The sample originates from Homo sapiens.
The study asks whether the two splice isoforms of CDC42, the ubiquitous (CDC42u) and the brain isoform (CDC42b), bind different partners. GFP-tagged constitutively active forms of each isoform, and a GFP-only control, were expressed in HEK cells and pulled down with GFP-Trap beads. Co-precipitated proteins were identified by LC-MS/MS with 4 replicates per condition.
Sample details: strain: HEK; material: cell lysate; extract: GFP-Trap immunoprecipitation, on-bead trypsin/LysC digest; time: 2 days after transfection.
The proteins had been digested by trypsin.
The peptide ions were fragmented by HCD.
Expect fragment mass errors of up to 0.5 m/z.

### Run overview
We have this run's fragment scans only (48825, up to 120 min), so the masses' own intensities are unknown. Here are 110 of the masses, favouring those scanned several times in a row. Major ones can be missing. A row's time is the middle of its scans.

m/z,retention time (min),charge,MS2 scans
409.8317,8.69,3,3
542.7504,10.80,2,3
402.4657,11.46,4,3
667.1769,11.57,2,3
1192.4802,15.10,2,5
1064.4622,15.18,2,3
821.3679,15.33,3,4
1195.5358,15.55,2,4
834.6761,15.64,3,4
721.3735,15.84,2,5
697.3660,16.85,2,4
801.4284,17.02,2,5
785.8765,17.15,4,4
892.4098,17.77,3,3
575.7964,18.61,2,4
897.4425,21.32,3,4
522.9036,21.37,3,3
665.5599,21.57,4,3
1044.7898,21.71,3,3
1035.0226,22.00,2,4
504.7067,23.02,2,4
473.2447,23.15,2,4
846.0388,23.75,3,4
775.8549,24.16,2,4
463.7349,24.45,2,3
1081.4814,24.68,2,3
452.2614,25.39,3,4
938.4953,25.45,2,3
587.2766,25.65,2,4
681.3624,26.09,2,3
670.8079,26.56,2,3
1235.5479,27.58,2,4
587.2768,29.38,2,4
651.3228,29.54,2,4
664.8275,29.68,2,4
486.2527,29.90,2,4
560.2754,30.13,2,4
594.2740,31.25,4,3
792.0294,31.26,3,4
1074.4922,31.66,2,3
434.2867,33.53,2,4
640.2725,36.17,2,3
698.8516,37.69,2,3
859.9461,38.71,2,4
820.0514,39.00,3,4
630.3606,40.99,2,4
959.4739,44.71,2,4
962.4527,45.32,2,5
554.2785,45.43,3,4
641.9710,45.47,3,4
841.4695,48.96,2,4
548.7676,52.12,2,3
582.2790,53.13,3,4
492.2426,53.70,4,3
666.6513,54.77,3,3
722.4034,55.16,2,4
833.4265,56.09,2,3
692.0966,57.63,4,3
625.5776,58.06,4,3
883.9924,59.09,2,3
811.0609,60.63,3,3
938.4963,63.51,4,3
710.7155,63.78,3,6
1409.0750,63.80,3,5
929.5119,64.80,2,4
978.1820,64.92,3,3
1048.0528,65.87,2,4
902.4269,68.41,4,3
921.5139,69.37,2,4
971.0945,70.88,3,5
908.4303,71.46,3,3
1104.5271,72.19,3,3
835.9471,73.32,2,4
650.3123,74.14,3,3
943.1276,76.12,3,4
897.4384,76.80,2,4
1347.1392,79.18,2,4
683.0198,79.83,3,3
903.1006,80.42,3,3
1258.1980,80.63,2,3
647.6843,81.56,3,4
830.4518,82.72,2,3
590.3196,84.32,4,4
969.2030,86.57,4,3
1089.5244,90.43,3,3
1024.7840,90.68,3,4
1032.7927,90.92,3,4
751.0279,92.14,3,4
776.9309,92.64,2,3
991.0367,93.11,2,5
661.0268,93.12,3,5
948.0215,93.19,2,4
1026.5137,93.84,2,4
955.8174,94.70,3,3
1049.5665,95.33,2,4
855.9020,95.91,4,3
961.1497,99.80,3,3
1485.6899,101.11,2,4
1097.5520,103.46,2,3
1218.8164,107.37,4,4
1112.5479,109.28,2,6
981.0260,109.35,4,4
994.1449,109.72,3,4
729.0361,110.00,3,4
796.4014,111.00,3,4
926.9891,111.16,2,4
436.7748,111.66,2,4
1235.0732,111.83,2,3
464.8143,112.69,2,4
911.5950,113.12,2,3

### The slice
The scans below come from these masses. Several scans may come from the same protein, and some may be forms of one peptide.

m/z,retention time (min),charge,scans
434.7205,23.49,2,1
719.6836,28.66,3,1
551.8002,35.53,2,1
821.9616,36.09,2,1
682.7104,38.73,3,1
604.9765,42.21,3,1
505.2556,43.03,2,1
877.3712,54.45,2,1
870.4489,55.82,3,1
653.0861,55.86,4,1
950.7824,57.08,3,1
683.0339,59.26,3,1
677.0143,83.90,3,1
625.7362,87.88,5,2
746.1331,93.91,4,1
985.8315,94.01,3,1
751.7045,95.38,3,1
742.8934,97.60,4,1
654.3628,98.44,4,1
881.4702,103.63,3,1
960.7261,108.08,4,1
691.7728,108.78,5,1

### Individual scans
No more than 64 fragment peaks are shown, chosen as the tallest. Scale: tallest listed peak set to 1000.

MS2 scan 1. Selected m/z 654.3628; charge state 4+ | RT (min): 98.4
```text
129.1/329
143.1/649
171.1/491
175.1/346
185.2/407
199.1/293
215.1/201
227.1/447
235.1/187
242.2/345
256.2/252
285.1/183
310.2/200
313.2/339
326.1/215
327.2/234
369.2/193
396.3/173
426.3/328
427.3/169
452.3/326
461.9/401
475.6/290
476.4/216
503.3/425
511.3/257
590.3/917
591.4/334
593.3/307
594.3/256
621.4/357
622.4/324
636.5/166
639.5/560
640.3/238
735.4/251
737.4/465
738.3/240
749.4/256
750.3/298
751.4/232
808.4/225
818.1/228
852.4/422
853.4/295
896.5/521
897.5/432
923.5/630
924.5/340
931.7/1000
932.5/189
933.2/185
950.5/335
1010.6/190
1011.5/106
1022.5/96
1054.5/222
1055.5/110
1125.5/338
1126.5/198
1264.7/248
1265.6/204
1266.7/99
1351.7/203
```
Putative peptide: AVAALLTIPEVGKSPIMADFSSQIR
Confidence: high
Also possible: none
Identified fragments: 143.1 (a2), 171.1 (b2), 175.1 (y1), 242.2 (b3), 313.2 (b4), 369.2 (y6²⁺), 426.3 (b5), 503.3 (y4), 511.3 (a6), 590.3 (y5), 591.4 (y5 iso1), 621.4 (y17³⁺), 735.4 (b8-H2O), 737.4 (y6), 738.3 (y6 iso1), 852.4 (y7), 853.4 (y7 iso1), 923.5 (y8), 924.5 (y8 iso1), 931.7 (y17²⁺), 1054.5 (y9), 1055.5 (y9 iso1), 1264.7 (y11), 1265.6 (y11 iso1), 1351.7 (y12)

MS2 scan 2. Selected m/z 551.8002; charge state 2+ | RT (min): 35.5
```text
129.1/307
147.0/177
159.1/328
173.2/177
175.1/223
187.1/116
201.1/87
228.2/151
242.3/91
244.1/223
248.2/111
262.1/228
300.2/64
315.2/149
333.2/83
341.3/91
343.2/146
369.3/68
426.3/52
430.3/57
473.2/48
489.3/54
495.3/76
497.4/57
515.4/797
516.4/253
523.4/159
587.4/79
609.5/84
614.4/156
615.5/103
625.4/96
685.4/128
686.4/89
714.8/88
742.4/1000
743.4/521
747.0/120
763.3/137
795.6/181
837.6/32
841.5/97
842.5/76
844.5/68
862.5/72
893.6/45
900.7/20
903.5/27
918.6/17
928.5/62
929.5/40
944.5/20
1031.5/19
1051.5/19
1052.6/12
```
Putative peptide: ACSVGAVPGITK
Confidence: fairly high
Also possible: none
Identified fragments: 129.1 (y1-H2O), 147.0 (a2 or y1), 175.1 (b2), 244.1 (b3-H2O), 248.2 (y2), 262.1 (b3), 333.2 (a4), 343.2 (b4-H2O), 489.3 (b6), 497.4 (y5-H2O), 515.4 (y5), 614.4 (y6), 685.4 (y7), 742.4 (y8), 743.4 (y8 iso1), 837.6 (b10-H2O), 841.5 (y9)

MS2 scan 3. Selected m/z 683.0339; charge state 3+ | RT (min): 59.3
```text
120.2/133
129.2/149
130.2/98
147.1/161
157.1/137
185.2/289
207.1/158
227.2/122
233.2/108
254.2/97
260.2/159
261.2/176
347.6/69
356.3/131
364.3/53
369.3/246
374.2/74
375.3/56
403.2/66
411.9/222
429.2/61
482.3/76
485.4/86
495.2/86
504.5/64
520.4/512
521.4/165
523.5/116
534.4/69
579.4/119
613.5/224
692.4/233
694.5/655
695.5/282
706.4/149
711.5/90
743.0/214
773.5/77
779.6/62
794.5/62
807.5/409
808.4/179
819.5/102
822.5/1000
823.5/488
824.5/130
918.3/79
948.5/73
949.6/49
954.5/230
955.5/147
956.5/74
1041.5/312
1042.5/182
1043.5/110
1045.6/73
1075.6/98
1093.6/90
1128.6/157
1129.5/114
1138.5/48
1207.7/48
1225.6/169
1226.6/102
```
Putative peptide: VIRPLDQPSSFDATPYIK
Confidence: high
Also possible: none
Identified fragments: 120.2 (Imm-F), 129.2 (y1-H2O), 147.1 (y1), 185.2 (a2 or b3²⁺), 260.2 (y2), 347.6 (b6²⁺), 369.3 (b3), 411.9 (b7²⁺), 520.4 (y4), 579.4 (b5), 613.5 (y11²⁺), 692.4 (y6), 694.5 (b6), 695.5 (b6 iso1), 794.5 (a7), 807.5 (y7), 808.4 (y7 iso1), 822.5 (b7), 823.5 (b7 iso1), 918.3 (y16²⁺), 954.5 (y8), 955.5 (y8 iso1), 1041.5 (y9), 1042.5 (y9 iso1), 1075.6 (b10-H2O), 1093.6 (b10), 1128.6 (y10), 1129.5 (y10 iso1), 1225.6 (y11), 1226.6 (y11 iso1)

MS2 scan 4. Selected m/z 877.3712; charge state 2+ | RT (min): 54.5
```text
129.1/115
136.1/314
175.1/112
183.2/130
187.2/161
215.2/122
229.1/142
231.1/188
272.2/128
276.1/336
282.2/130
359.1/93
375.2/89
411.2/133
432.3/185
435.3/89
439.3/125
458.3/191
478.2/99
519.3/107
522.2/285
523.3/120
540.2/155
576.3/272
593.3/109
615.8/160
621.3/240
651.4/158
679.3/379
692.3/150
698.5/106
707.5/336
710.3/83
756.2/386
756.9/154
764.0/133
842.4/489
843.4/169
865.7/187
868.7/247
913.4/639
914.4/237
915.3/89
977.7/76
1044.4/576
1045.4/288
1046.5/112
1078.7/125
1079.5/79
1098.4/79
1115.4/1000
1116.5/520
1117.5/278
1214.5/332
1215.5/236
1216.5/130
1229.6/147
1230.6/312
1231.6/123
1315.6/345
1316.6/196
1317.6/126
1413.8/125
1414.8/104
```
Putative peptide: SGMYTVAMAYCGSGNNK
Confidence: fairly high
Also possible: none
Identified fragments: 129.1 (y1-H2O), 136.1 (Imm-Y), 276.1 (b3), 375.2 (y3), 411.2 (a4), 432.3 (y4), 439.3 (b4), 519.3 (y5), 522.2 (b5-H2O), 523.3 (b5-H2O iso1), 540.2 (b5), 576.3 (y6), 621.3 (b6-H2O), 679.3 (y7), 692.3 (b7-H2O), 710.3 (b7), 842.4 (y8), 843.4 (y8 iso1), 913.4 (y9), 914.4 (y9 iso1), 1044.4 (y10), 1045.4 (y10 iso1), 1098.4 (y11-NH3), 1115.4 (y11), 1116.5 (y11 iso1), 1214.5 (y12), 1215.5 (y12 iso1), 1315.6 (y13), 1316.6 (y13 iso1)

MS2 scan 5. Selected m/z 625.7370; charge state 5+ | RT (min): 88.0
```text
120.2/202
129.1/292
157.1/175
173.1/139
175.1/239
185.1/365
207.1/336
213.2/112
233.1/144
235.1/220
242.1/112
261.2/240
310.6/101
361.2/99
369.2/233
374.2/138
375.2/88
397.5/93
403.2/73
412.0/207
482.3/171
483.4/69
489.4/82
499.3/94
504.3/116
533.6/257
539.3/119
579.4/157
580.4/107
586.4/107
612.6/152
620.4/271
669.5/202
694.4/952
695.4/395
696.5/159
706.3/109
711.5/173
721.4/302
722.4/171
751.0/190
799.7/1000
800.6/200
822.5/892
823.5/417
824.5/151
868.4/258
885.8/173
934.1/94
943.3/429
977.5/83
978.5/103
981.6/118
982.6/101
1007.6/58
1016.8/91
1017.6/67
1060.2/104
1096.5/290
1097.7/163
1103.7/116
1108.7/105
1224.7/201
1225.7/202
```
Relative to scan 3, this peptide measures about 1077.57 Da heavier. Shared peaks include scan 3's b3, b5, b6, b7 and b7²⁺. Shifted by that mass: scan 3's y1 to 1224.7 (y10 here).
Putative peptide: VIRPLDQPSSFDATPYIKDLFTCTIKR
Confidence: fairly high
Also possible: none
Identified fragments: 120.2 (Imm-F), 157.1 (y1-H2O), 175.1 (y1), 185.1 (a2), 213.2 (b2), 310.6 (y5²⁺), 361.2 (y6²⁺), 369.2 (b3), 412.0 (b7²⁺), 499.3 (y4-H2O), 533.6 (y13³⁺), 579.4 (b5), 620.4 (y5), 669.5 (y11²⁺ or b12-H2O²⁺), 694.4 (b6), 695.4 (b6 iso1), 721.4 (y6), 722.4 (y6 iso1), 751.0 (y12²⁺), 799.7 (y13²⁺), 822.5 (b7), 823.5 (b7 iso1), 868.4 (y7), 943.3 (y16²⁺), 981.6 (y8), 1007.6 (y17-H2O²⁺), 1016.8 (y17²⁺), 1060.2 (y18²⁺), 1096.5 (y9), 1097.7 (y9 iso1), 1103.7 (y19²⁺), 1224.7 (y10)

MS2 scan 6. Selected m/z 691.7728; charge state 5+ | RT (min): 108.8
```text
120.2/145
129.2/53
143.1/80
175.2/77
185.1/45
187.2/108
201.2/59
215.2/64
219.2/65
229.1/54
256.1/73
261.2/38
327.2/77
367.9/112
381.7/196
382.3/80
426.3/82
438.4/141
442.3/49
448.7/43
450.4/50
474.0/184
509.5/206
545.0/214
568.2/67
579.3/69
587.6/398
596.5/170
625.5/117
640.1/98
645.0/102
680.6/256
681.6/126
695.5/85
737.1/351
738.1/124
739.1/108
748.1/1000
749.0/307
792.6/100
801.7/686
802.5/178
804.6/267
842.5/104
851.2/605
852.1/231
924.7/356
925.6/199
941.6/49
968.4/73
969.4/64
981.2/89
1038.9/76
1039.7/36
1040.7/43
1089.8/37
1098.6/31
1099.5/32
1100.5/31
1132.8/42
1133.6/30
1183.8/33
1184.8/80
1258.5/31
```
Putative peptide: RAVGALGHLAAACSTDLFVELADHLLDRLPGPR
Confidence: fairly high
Also possible: none
Identified fragments: 120.2 (Imm-F), 129.2 (a1), 175.2 (y1), 327.2 (b3), 381.7 (b8²⁺), 426.3 (y4), 438.4 (b9²⁺), 474.0 (b10²⁺), 509.5 (b11²⁺), 545.0 (b12²⁺), 568.2 (b6), 587.6 (y10²⁺), 596.5 (b13²⁺), 625.5 (b7), 640.1 (b14²⁺), 645.0 (y11²⁺), 680.6 (y12²⁺), 695.5 (y6), 737.1 (y13²⁺), 748.1 (b16²⁺), 792.6 (y7-H2O or y14-H2O²⁺), 801.7 (y14²⁺), 804.6 (b17²⁺), 851.2 (y15²⁺), 924.7 (y16²⁺), 981.2 (y17²⁺), 1038.9 (y18²⁺)

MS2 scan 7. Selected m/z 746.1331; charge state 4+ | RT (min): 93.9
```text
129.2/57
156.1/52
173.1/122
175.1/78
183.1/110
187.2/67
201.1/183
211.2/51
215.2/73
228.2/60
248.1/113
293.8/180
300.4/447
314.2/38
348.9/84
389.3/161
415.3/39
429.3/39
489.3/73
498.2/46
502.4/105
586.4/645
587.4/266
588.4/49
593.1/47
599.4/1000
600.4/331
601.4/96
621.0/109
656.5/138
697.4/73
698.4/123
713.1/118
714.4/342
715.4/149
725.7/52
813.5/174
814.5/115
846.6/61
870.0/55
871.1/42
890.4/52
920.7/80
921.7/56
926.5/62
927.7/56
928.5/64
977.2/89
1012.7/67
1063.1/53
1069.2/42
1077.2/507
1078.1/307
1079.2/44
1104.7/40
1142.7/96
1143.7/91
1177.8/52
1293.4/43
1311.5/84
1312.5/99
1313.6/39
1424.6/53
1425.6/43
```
Putative peptide: AELTTLLEQWEKEHGSGQDMVPILTR
Confidence: fairly high
Also possible: none
Identified fragments: 173.1 (a2), 175.1 (y1), 183.1 (b2-H2O), 201.1 (b2), 300.4 (y5²⁺), 314.2 (b3), 389.3 (y3), 415.3 (b4), 502.4 (y4), 599.4 (y5), 600.4 (y5 iso1), 698.4 (y6), 926.5 (y8-H2O), 1077.2 (b19²⁺), 1142.7 (b20²⁺)

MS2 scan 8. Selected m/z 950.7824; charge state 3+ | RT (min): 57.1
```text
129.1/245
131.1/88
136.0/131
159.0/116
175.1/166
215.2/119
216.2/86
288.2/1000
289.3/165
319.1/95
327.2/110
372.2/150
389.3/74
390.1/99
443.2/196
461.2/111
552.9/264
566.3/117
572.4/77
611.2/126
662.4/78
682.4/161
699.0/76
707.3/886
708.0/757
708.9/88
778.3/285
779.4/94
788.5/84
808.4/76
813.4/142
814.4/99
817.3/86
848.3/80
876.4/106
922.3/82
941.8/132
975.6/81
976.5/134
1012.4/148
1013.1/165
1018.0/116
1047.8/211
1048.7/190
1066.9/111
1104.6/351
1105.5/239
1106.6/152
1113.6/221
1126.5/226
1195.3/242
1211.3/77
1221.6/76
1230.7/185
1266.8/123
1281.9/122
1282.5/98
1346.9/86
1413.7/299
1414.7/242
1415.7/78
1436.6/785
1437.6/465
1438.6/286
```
Putative peptide: SAGCAAYMAPERIDPPDPTKPDYDIR selected as M+1
Confidence: fairly high
Also possible: none
Identified fragments: 131.1 (a2), 136.0 (Imm-Y), 159.0 (b2), 175.1 (y1), 288.2 (y2), 319.1 (b4), 372.2 (b5-H2O), 390.1 (b5), 443.2 (b6-H2O), 461.2 (b6), 552.9 (y9²⁺), 566.3 (y4), 699.0 (y18³⁺), 707.3 (y12²⁺), 778.3 (y6), 779.4 (y6 iso1), 808.4 (b9-H2O), 922.3 (b18²⁺), 1012.4 (y17²⁺), 1104.6 (y9), 1105.5 (y9 iso1), 1113.6 (y19²⁺), 1195.3 (y20²⁺), 1221.6 (y21-H2O²⁺), 1230.7 (y21²⁺), 1281.9 (b24²⁺), 1413.7 (y12), 1414.7 (y12 iso1), 1436.6 (b14), 1437.6 (b14 iso1)

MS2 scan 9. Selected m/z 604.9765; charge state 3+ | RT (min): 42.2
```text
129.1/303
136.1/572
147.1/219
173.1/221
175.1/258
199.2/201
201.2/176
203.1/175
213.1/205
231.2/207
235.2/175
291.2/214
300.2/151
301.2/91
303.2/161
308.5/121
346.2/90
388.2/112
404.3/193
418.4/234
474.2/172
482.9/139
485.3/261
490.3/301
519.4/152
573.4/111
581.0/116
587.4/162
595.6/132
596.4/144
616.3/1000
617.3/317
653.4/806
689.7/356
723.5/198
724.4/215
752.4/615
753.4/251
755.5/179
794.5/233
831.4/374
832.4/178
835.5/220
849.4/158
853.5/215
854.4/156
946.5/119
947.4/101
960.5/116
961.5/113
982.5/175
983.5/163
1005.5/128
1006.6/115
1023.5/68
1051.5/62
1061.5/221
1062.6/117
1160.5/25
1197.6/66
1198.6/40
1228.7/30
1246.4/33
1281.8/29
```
Putative peptide: RFSVYVTESQPDLSGK
Confidence: high
Also possible: none
Identified fragments: 129.1 (a1 or y1-H2O), 136.1 (Imm-Y), 147.1 (y1), 291.2 (y3), 404.3 (y4), 482.9 (b8-H2O²⁺), 490.3 (b4), 519.4 (y5), 581.0 (y11²⁺), 616.3 (y6), 617.3 (y6 iso1), 653.4 (b5), 724.4 (a6), 752.4 (b6), 753.4 (b6 iso1), 755.5 (y14²⁺), 831.4 (y8), 832.4 (y8 iso1), 835.5 (b7-H2O), 853.5 (b7), 960.5 (y9), 982.5 (b8), 1051.5 (b9-H2O), 1061.5 (y10), 1062.6 (y10 iso1), 1160.5 (y11), 1197.6 (b10), 1198.6 (b10 iso1)

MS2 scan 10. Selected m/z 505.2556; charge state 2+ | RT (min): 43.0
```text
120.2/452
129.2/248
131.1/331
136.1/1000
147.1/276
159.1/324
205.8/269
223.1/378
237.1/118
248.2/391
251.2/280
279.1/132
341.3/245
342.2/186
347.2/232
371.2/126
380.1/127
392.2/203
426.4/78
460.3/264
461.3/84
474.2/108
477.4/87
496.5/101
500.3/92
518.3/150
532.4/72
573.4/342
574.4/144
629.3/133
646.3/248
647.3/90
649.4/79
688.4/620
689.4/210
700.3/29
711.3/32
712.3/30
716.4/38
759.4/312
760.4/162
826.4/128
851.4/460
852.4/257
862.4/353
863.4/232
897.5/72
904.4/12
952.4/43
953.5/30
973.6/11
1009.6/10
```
Putative peptide: FCIQEIEK
Confidence: fairly high
Also possible: none
Identified fragments: 129.2 (y1-H2O), 147.1 (y1), 223.1 (a2), 251.2 (b2), 371.2 (y3-H2O or y6-H2O²⁺), 380.1 (y6²⁺), 474.2 (b4-H2O), 496.5 (p-H2O²⁺), 500.3 (y4-H2O), 518.3 (y4), 629.3 (y5-NH3), 646.3 (y5), 647.3 (y5 iso1), 716.4 (b6-H2O), 759.4 (y6), 760.4 (y6 iso1), 862.4 (y7)

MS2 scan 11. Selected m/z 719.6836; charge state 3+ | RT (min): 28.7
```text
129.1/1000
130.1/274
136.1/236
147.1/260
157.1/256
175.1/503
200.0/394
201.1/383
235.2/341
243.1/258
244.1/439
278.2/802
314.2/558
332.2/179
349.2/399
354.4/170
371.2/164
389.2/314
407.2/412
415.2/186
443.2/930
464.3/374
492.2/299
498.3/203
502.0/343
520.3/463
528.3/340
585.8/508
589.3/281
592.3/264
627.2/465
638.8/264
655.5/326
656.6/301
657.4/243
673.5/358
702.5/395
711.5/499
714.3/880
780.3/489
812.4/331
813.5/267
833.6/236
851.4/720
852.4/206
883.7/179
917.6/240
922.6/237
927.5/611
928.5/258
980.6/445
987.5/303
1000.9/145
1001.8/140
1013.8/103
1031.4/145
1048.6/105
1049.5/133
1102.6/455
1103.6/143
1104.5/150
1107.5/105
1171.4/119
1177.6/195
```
Putative peptide: RPLLAFACDDKDGKYDSSR
Confidence: fairly high
Also possible: none
Identified fragments: 129.1 (a1), 136.1 (Imm-Y), 157.1 (y1-H2O), 175.1 (y1), 314.2 (y5²⁺), 332.2 (y3-NH3), 349.2 (y3), 464.3 (y4 or y8²⁺), 528.3 (y9²⁺), 585.8 (y10²⁺), 627.2 (y5), 673.5 (b12²⁺), 812.4 (y7), 927.5 (y8), 928.5 (y8 iso1), 987.5 (b9), 1000.9 (y18²⁺), 1102.6 (b10), 1103.6 (b10 iso1)

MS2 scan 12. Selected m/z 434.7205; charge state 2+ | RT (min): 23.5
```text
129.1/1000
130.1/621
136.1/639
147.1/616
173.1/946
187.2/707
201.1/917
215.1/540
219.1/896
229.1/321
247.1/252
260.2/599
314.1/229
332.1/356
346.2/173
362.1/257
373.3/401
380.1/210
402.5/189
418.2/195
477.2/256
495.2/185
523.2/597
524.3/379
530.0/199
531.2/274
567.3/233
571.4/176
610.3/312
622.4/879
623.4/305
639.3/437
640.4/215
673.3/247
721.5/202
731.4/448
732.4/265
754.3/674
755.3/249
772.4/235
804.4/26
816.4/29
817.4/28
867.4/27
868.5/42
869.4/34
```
Putative peptide: not identified

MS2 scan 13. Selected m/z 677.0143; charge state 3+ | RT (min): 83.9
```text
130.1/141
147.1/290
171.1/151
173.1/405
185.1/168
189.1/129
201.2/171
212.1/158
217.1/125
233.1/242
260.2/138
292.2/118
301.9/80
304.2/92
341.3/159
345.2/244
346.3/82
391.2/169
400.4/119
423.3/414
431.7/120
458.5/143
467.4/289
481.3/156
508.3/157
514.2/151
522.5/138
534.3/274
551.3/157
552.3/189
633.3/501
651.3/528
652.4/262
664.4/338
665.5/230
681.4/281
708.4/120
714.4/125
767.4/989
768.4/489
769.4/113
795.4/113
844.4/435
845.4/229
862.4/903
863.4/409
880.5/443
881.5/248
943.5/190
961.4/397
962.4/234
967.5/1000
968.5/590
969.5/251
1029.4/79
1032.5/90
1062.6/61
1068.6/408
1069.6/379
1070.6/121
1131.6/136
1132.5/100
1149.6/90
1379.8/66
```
Putative peptide: EMGPHVPNVTSLCLQYIK
Confidence: fairly high
Also possible: none
Identified fragments: 130.1 (y1-NH3), 147.1 (y1), 233.1 (a2), 260.2 (y2), 423.3 (y3), 431.7 (b8²⁺), 481.3 (b9²⁺), 534.3 (y4-NH3 or b5-H2O), 551.3 (y4), 552.3 (b5), 633.3 (b6-H2O), 651.3 (b6), 652.4 (b6 iso1), 664.4 (y5), 767.4 (y6), 768.4 (y6 iso1), 795.4 (b15-NH3²⁺ or b15-H2O²⁺), 844.4 (b8-H2O), 862.4 (b8), 863.4 (b8 iso1), 880.5 (y7), 881.5 (y7 iso1), 943.5 (b9-H2O), 961.4 (b9), 962.4 (b9 iso1), 967.5 (y8), 968.5 (y8 iso1), 1062.6 (b10), 1068.6 (y9), 1149.6 (b11)

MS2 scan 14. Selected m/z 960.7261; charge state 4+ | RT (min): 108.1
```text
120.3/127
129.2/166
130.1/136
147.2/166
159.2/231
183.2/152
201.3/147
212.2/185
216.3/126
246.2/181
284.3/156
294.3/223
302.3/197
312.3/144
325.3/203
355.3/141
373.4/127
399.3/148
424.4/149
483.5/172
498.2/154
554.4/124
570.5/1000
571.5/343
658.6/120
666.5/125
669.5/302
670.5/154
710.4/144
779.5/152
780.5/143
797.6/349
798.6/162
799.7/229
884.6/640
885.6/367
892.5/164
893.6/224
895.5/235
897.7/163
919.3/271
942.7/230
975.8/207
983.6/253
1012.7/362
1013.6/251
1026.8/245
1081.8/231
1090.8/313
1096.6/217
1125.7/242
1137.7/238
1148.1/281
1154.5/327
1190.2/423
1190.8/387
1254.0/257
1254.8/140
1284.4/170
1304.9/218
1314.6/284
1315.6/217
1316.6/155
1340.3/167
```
Putative peptide: QTRPVQSWLCDPDAMEQGETPLTMLQSQVPNIVK
Confidence: fairly high
Also possible: none
Identified fragments: 129.2 (y1-H2O), 147.2 (y1), 159.2 (Imm-W), 212.2 (b2-H2O), 246.2 (y2), 399.3 (b7²⁺ or y7²⁺), 483.5 (b4 or b8-H2O²⁺), 570.5 (y5), 571.5 (y5 iso1), 669.5 (y6), 670.5 (y6 iso1), 710.4 (b6), 779.5 (b7-H2O or y7-H2O), 797.6 (y7), 798.6 (y7 iso1), 799.7 (b14²⁺), 884.6 (y8), 885.6 (y8 iso1), 983.6 (b8), 1012.7 (y9), 1013.6 (y9 iso1), 1096.6 (b9), 1125.7 (y10), 1314.6 (b11), 1315.6 (b11 iso1)

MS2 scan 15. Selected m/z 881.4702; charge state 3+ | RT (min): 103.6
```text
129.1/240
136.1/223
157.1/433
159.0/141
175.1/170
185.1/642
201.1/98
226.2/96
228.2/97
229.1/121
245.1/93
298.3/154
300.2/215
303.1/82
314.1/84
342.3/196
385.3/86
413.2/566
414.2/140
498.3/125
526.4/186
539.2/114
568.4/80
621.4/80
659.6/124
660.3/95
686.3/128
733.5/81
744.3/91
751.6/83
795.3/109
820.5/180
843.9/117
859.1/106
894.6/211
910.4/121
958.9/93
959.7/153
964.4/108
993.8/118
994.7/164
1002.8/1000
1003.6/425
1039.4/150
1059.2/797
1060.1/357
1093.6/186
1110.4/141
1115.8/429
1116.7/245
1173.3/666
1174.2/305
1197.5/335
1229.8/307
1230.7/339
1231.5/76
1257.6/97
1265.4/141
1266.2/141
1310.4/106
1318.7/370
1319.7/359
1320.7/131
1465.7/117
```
Putative peptide: IALDLISEANHFPKETLEFWLR
Confidence: high
Also possible: none
Identified fragments: 157.1 (a2 or y1-H2O), 159.0 (Imm-W), 175.1 (y1), 185.1 (b2), 298.3 (b3), 385.3 (a4), 413.2 (b4), 414.2 (b4 iso1), 498.3 (a5), 526.4 (b5), 733.5 (y11²⁺), 744.3 (y18³⁺), 820.5 (y20³⁺), 843.9 (y21³⁺), 859.1 (y13²⁺), 894.6 (y14²⁺), 958.9 (y15²⁺), 964.4 (y7), 1002.8 (y16²⁺), 1059.2 (y17²⁺), 1093.6 (y8), 1115.8 (y18²⁺), 1173.3 (y19²⁺), 1229.8 (y20²⁺), 1265.4 (y21²⁺), 1318.7 (y10), 1319.7 (y10 iso1), 1465.7 (y11)

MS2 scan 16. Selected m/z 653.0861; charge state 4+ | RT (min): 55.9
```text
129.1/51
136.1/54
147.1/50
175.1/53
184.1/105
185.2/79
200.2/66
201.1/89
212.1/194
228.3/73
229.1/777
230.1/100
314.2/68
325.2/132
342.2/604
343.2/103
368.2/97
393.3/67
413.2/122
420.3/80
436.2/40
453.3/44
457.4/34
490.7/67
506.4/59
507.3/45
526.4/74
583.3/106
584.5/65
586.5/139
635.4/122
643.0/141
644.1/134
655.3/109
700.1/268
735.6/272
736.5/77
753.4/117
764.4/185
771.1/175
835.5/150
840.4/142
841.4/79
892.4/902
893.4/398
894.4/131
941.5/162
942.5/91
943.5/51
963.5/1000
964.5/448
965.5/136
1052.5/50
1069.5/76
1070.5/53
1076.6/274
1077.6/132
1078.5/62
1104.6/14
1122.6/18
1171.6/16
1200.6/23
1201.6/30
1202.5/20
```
Putative peptide: ERDKVLTAEELNAAQTSVAYGCIK
Confidence: fairly high
Also possible: none
Identified fragments: 129.1 (y1-H2O), 136.1 (Imm-Y), 147.1 (y1), 201.1 (b3²⁺), 420.3 (y4), 457.4 (b8²⁺), 583.3 (y5), 586.5 (b10²⁺), 643.0 (b11²⁺), 700.1 (b12²⁺), 735.6 (b13²⁺), 753.4 (y7), 771.1 (b14²⁺), 840.4 (y8), 841.4 (y8 iso1), 941.5 (y9), 942.5 (y9 iso1), 1052.5 (y10-NH3), 1069.5 (y10), 1070.5 (y10 iso1), 1171.6 (b10)

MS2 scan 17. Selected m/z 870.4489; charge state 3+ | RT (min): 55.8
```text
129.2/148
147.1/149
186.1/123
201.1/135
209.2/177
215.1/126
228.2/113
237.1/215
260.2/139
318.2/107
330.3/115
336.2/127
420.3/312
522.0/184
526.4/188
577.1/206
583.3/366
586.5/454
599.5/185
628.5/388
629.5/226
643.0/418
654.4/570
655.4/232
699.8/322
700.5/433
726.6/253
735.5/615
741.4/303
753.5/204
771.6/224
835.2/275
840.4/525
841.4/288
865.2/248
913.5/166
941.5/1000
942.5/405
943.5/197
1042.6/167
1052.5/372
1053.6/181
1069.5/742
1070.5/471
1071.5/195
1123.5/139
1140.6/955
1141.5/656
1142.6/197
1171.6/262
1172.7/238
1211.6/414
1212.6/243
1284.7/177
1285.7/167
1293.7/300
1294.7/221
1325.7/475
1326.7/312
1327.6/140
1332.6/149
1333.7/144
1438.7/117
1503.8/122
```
Same neutral mass as scan 16, at another charge and at about the same time. The peaks in common include that scan's b13²⁺, y1, y4, y5, y7, y8, y9 and y10.
Putative peptide: ERDKVLTAEELNAAQTSVAYGCIK
Confidence: fairly high
Also possible: none
Identified fragments: 129.2 (y1-H2O), 147.1 (y1), 201.1 (b3²⁺), 260.2 (y2), 420.3 (y4), 522.0 (b9²⁺), 583.3 (y5), 586.5 (b10²⁺), 643.0 (b11²⁺), 654.4 (y6), 655.4 (y6 iso1), 699.8 (b12²⁺), 726.6 (b13-H2O²⁺), 735.5 (b13²⁺), 741.4 (b6), 753.5 (y7), 835.2 (b15²⁺), 840.4 (y8), 841.4 (y8 iso1), 913.5 (b8), 941.5 (y9), 942.5 (y9 iso1), 1042.6 (b9), 1052.5 (y10-NH3), 1053.6 (y10-NH3 iso1), 1069.5 (y10), 1070.5 (y10 iso1), 1123.5 (y11-NH3), 1140.6 (y11), 1141.5 (y11 iso1), 1171.6 (b10), 1172.7 (b10 iso1), 1211.6 (y12), 1212.6 (y12 iso1), 1284.7 (b11), 1285.7 (b11 iso1), 1325.7 (y13), 1326.7 (y13 iso1), 1438.7 (y14)

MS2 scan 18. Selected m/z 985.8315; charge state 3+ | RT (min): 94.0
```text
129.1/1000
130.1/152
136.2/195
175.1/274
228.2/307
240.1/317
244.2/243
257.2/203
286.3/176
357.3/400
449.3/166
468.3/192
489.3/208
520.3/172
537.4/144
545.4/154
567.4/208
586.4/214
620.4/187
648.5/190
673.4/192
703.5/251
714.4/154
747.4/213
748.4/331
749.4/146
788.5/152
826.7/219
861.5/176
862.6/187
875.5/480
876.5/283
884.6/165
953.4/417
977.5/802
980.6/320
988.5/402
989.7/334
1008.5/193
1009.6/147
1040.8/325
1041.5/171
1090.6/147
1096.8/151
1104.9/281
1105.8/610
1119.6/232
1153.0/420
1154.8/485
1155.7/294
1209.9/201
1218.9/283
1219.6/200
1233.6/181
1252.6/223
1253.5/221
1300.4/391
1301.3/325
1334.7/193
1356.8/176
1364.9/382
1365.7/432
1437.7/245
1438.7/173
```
Putative peptide: VKEYQVETIVDTLCTNMLSDKEQLR
Confidence: fairly high
Also possible: none
Identified fragments: 136.2 (Imm-Y), 175.1 (y1), 228.2 (b2), 357.3 (b3), 489.3 (b8²⁺), 520.3 (b4), 545.4 (y4), 620.4 (a5), 648.5 (b5), 673.4 (y5), 703.5 (b12²⁺), 747.4 (b6), 788.5 (y6), 826.7 (y14²⁺), 875.5 (y7), 977.5 (b8), 988.5 (y8), 1040.8 (y18²⁺), 1041.5 (b18²⁺), 1090.6 (b9), 1104.9 (y19²⁺), 1119.6 (y9), 1154.8 (y20²⁺), 1218.9 (y21²⁺), 1233.6 (y10), 1300.4 (y22²⁺), 1334.7 (y11), 1364.9 (y23²⁺), 1437.7 (y12), 1438.7 (y12 iso1)

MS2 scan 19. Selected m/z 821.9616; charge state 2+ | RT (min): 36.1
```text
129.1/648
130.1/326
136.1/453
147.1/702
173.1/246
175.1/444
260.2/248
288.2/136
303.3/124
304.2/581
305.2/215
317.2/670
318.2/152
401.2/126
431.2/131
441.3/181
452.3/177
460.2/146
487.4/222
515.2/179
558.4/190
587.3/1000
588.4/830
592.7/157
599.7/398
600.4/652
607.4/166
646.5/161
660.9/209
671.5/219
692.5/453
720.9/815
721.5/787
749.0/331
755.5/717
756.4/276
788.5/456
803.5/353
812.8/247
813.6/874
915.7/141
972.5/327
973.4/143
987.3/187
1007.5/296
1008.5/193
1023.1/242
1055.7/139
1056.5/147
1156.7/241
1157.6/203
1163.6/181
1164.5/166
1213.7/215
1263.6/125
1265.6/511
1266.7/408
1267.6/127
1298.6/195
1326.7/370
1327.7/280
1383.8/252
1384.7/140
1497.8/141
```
Putative peptide: SDKEQLRDIAGIGLK
Confidence: high
Also possible: none
Identified fragments: 129.1 (y1-H2O), 147.1 (y1), 175.1 (a2), 260.2 (y2), 303.3 (a3), 317.2 (y3), 460.2 (b4), 487.4 (y5), 558.4 (y6), 592.7 (y11²⁺), 607.4 (b11²⁺), 671.5 (y7), 692.5 (b13²⁺), 720.9 (y13²⁺), 749.0 (b14²⁺), 812.8 (p-H2O²⁺), 972.5 (b8), 973.4 (b8 iso1), 1055.7 (y10), 1156.7 (b10), 1157.6 (b10 iso1), 1213.7 (b11), 1326.7 (b12), 1327.7 (b12 iso1), 1383.8 (b13), 1384.7 (b13 iso1)

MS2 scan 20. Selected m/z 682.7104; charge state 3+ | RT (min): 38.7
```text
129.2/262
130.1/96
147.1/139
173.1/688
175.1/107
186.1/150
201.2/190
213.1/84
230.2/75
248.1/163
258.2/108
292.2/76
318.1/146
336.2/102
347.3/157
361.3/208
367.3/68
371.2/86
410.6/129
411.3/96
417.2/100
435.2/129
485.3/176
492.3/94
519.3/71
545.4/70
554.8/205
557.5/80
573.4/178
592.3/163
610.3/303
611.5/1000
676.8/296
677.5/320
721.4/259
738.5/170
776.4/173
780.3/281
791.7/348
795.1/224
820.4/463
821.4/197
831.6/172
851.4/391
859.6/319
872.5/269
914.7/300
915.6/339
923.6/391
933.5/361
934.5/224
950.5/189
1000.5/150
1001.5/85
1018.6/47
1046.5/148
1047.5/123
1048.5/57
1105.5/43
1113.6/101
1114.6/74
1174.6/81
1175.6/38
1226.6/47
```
Putative peptide: RAYQCVVLLQGKNPDITK
Confidence: fairly high
Also possible: none
Identified fragments: 147.1 (y1), 230.2 (y2-H2O), 248.1 (y2), 361.3 (y3), 519.3 (b4), 557.5 (y10²⁺), 573.4 (y5), 676.8 (p-H2O³⁺), 721.4 (b6), 820.4 (b7), 821.4 (b7 iso1), 872.5 (y8), 915.6 (b8-H2O), 933.5 (b8), 934.5 (b8 iso1), 950.5 (b17²⁺), 1000.5 (y9), 1001.5 (y9 iso1), 1018.6 (a9), 1046.5 (b9), 1047.5 (b9 iso1), 1113.6 (y10), 1114.6 (y10 iso1), 1174.6 (b10), 1175.6 (b10 iso1), 1226.6 (y11)

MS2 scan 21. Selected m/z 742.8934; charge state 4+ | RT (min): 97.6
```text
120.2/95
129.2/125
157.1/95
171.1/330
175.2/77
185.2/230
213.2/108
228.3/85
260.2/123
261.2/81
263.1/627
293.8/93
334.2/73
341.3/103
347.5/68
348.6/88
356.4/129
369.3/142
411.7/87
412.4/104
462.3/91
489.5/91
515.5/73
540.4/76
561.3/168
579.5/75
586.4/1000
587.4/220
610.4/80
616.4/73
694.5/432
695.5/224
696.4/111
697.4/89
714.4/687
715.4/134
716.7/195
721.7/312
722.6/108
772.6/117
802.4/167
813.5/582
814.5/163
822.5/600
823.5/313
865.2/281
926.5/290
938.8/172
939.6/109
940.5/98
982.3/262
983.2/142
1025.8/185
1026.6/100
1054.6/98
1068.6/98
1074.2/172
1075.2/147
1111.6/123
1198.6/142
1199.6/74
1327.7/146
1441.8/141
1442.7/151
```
Compared with scan 5, this peptide measures about 156.10 Da lighter. Shared peaks include that scan's b2, b3, b5, b6, b7 and b7²⁺. Moved by the same mass, divided by the ion's charge: that scan's y10 to 1068.6 (y9 here), y13²⁺ to 721.7 (y12²⁺ here), y16²⁺ to 865.2 (y15²⁺ here), y17²⁺ to 938.8 (y16²⁺ here), y18²⁺ to 982.3 (y17²⁺ here).
Putative peptide: VIRPLDQPSSFDATPYIKDLFTCTIK
Confidence: fairly high
Also possible: none
Identified fragments: 120.2 (Imm-F), 185.2 (a2 or b3²⁺), 213.2 (b2), 260.2 (y2), 341.3 (a3), 369.3 (b3), 411.7 (b7²⁺), 561.3 (b5-H2O), 579.5 (b5), 694.5 (b6), 695.5 (b6 iso1), 716.7 (y19³⁺), 721.7 (y12²⁺), 802.4 (b21³⁺), 822.5 (b7), 823.5 (b7 iso1), 865.2 (y15²⁺), 938.8 (y16²⁺), 982.3 (y17²⁺), 1025.8 (y18²⁺), 1068.6 (y9), 1074.2 (y19²⁺), 1327.7 (y11-NH3 or a12), 1441.8 (y12), 1442.7 (y12 iso1)

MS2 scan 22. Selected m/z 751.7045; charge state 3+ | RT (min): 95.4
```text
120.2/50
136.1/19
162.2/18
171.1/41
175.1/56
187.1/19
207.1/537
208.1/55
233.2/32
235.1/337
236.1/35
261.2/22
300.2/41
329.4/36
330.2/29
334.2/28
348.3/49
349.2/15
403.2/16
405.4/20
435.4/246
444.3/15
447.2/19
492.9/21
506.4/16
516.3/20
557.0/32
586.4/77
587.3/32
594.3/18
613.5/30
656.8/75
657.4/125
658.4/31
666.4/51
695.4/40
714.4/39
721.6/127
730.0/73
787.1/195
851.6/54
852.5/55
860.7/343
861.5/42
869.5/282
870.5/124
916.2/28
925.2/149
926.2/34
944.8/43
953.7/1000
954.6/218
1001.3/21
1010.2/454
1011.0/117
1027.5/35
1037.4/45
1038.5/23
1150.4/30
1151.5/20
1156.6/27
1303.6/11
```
Putative peptide: SFIGEFMESLQDPDLNVRR
Confidence: high
Also possible: none
Identified fragments: 120.2 (Imm-F), 175.1 (y1), 207.1 (a2), 235.1 (b2), 329.4 (y5²⁺), 348.3 (b3), 435.4 (y7²⁺), 492.9 (y8²⁺), 516.3 (b5-H2O), 557.0 (y9²⁺), 613.5 (y10²⁺), 656.8 (y11²⁺), 657.4 (y5), 658.4 (y5 iso1), 721.6 (y12²⁺), 787.1 (y13²⁺), 852.5 (y7-NH3), 860.7 (y14²⁺), 869.5 (y7), 870.5 (y7 iso1), 925.2 (y15²⁺), 953.7 (y16²⁺), 1010.2 (y17²⁺)

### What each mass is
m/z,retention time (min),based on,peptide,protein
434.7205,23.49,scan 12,unknown,-
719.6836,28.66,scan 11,RPLLAFACDDKDGKYDSSR,THOC3
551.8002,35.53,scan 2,ACSVGAVPGITK,GNL3L
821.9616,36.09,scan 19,SDKEQLRDIAGIGLK,CAND2
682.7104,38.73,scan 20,RAYQCVVLLQGKNPDITK,RARS1
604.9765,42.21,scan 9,RFSVYVTESQPDLSGK,EIF2B1
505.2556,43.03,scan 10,FCIQEIEK,RRP12
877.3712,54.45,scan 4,SGMYTVAMAYCGSGNNK,PSMD1
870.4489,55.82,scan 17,ERDKVLTAEELNAAQTSVAYGCIK,RARS1
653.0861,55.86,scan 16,ERDKVLTAEELNAAQTSVAYGCIK,RARS1
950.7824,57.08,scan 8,SAGCAAYMAPERIDPPDPTKPDYDIR selected as M+1,MAP2K7
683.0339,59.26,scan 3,VIRPLDQPSSFDATPYIK,CAND1
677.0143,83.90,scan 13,EMGPHVPNVTSLCLQYIK,CAND2
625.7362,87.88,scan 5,VIRPLDQPSSFDATPYIKDLFTCTIKR,CAND1
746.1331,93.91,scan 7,AELTTLLEQWEKEHGSGQDMVPILTR,DCAF1
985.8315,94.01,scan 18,VKEYQVETIVDTLCTNMLSDKEQLR,CAND1
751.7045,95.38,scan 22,SFIGEFMESLQDPDLNVRR,CAND2
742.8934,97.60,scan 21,VIRPLDQPSSFDATPYIKDLFTCTIK,CAND1
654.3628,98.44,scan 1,AVAALLTIPEVGKSPIMADFSSQIR,CAND2
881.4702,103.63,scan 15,IALDLISEANHFPKETLEFWLR,PRMT9
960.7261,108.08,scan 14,QTRPVQSWLCDPDAMEQGETPLTMLQSQVPNIVK,CAND1
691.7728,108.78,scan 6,RAVGALGHLAAACSTDLFVELADHLLDRLPGPR,CAND2

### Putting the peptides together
- Scans 1, 6, 13, 19 and 22: 5 peptides of Cullin-associated NEDD8-dissociated protein 2 (CAND2, O75155). These scans cover residues 97-111, 194-226, 292-309, 1011-1029 and 1184-1208 of its 1236 residues.
- Scans 3, 5, 14, 18 and 21: 5 peptides of Cullin-associated NEDD8-dissociated protein 1 (CAND1, Q86VP6). These scans cover residues 79-103, 404-437 and 549-575 of its 1230 residues.
- Scans 16, 17 and 20: 2 peptides of Arginine--tRNA ligase, cytoplasmic (RARS1, P54136). These scans cover residues 289-306 and 481-504 of its 660 residues.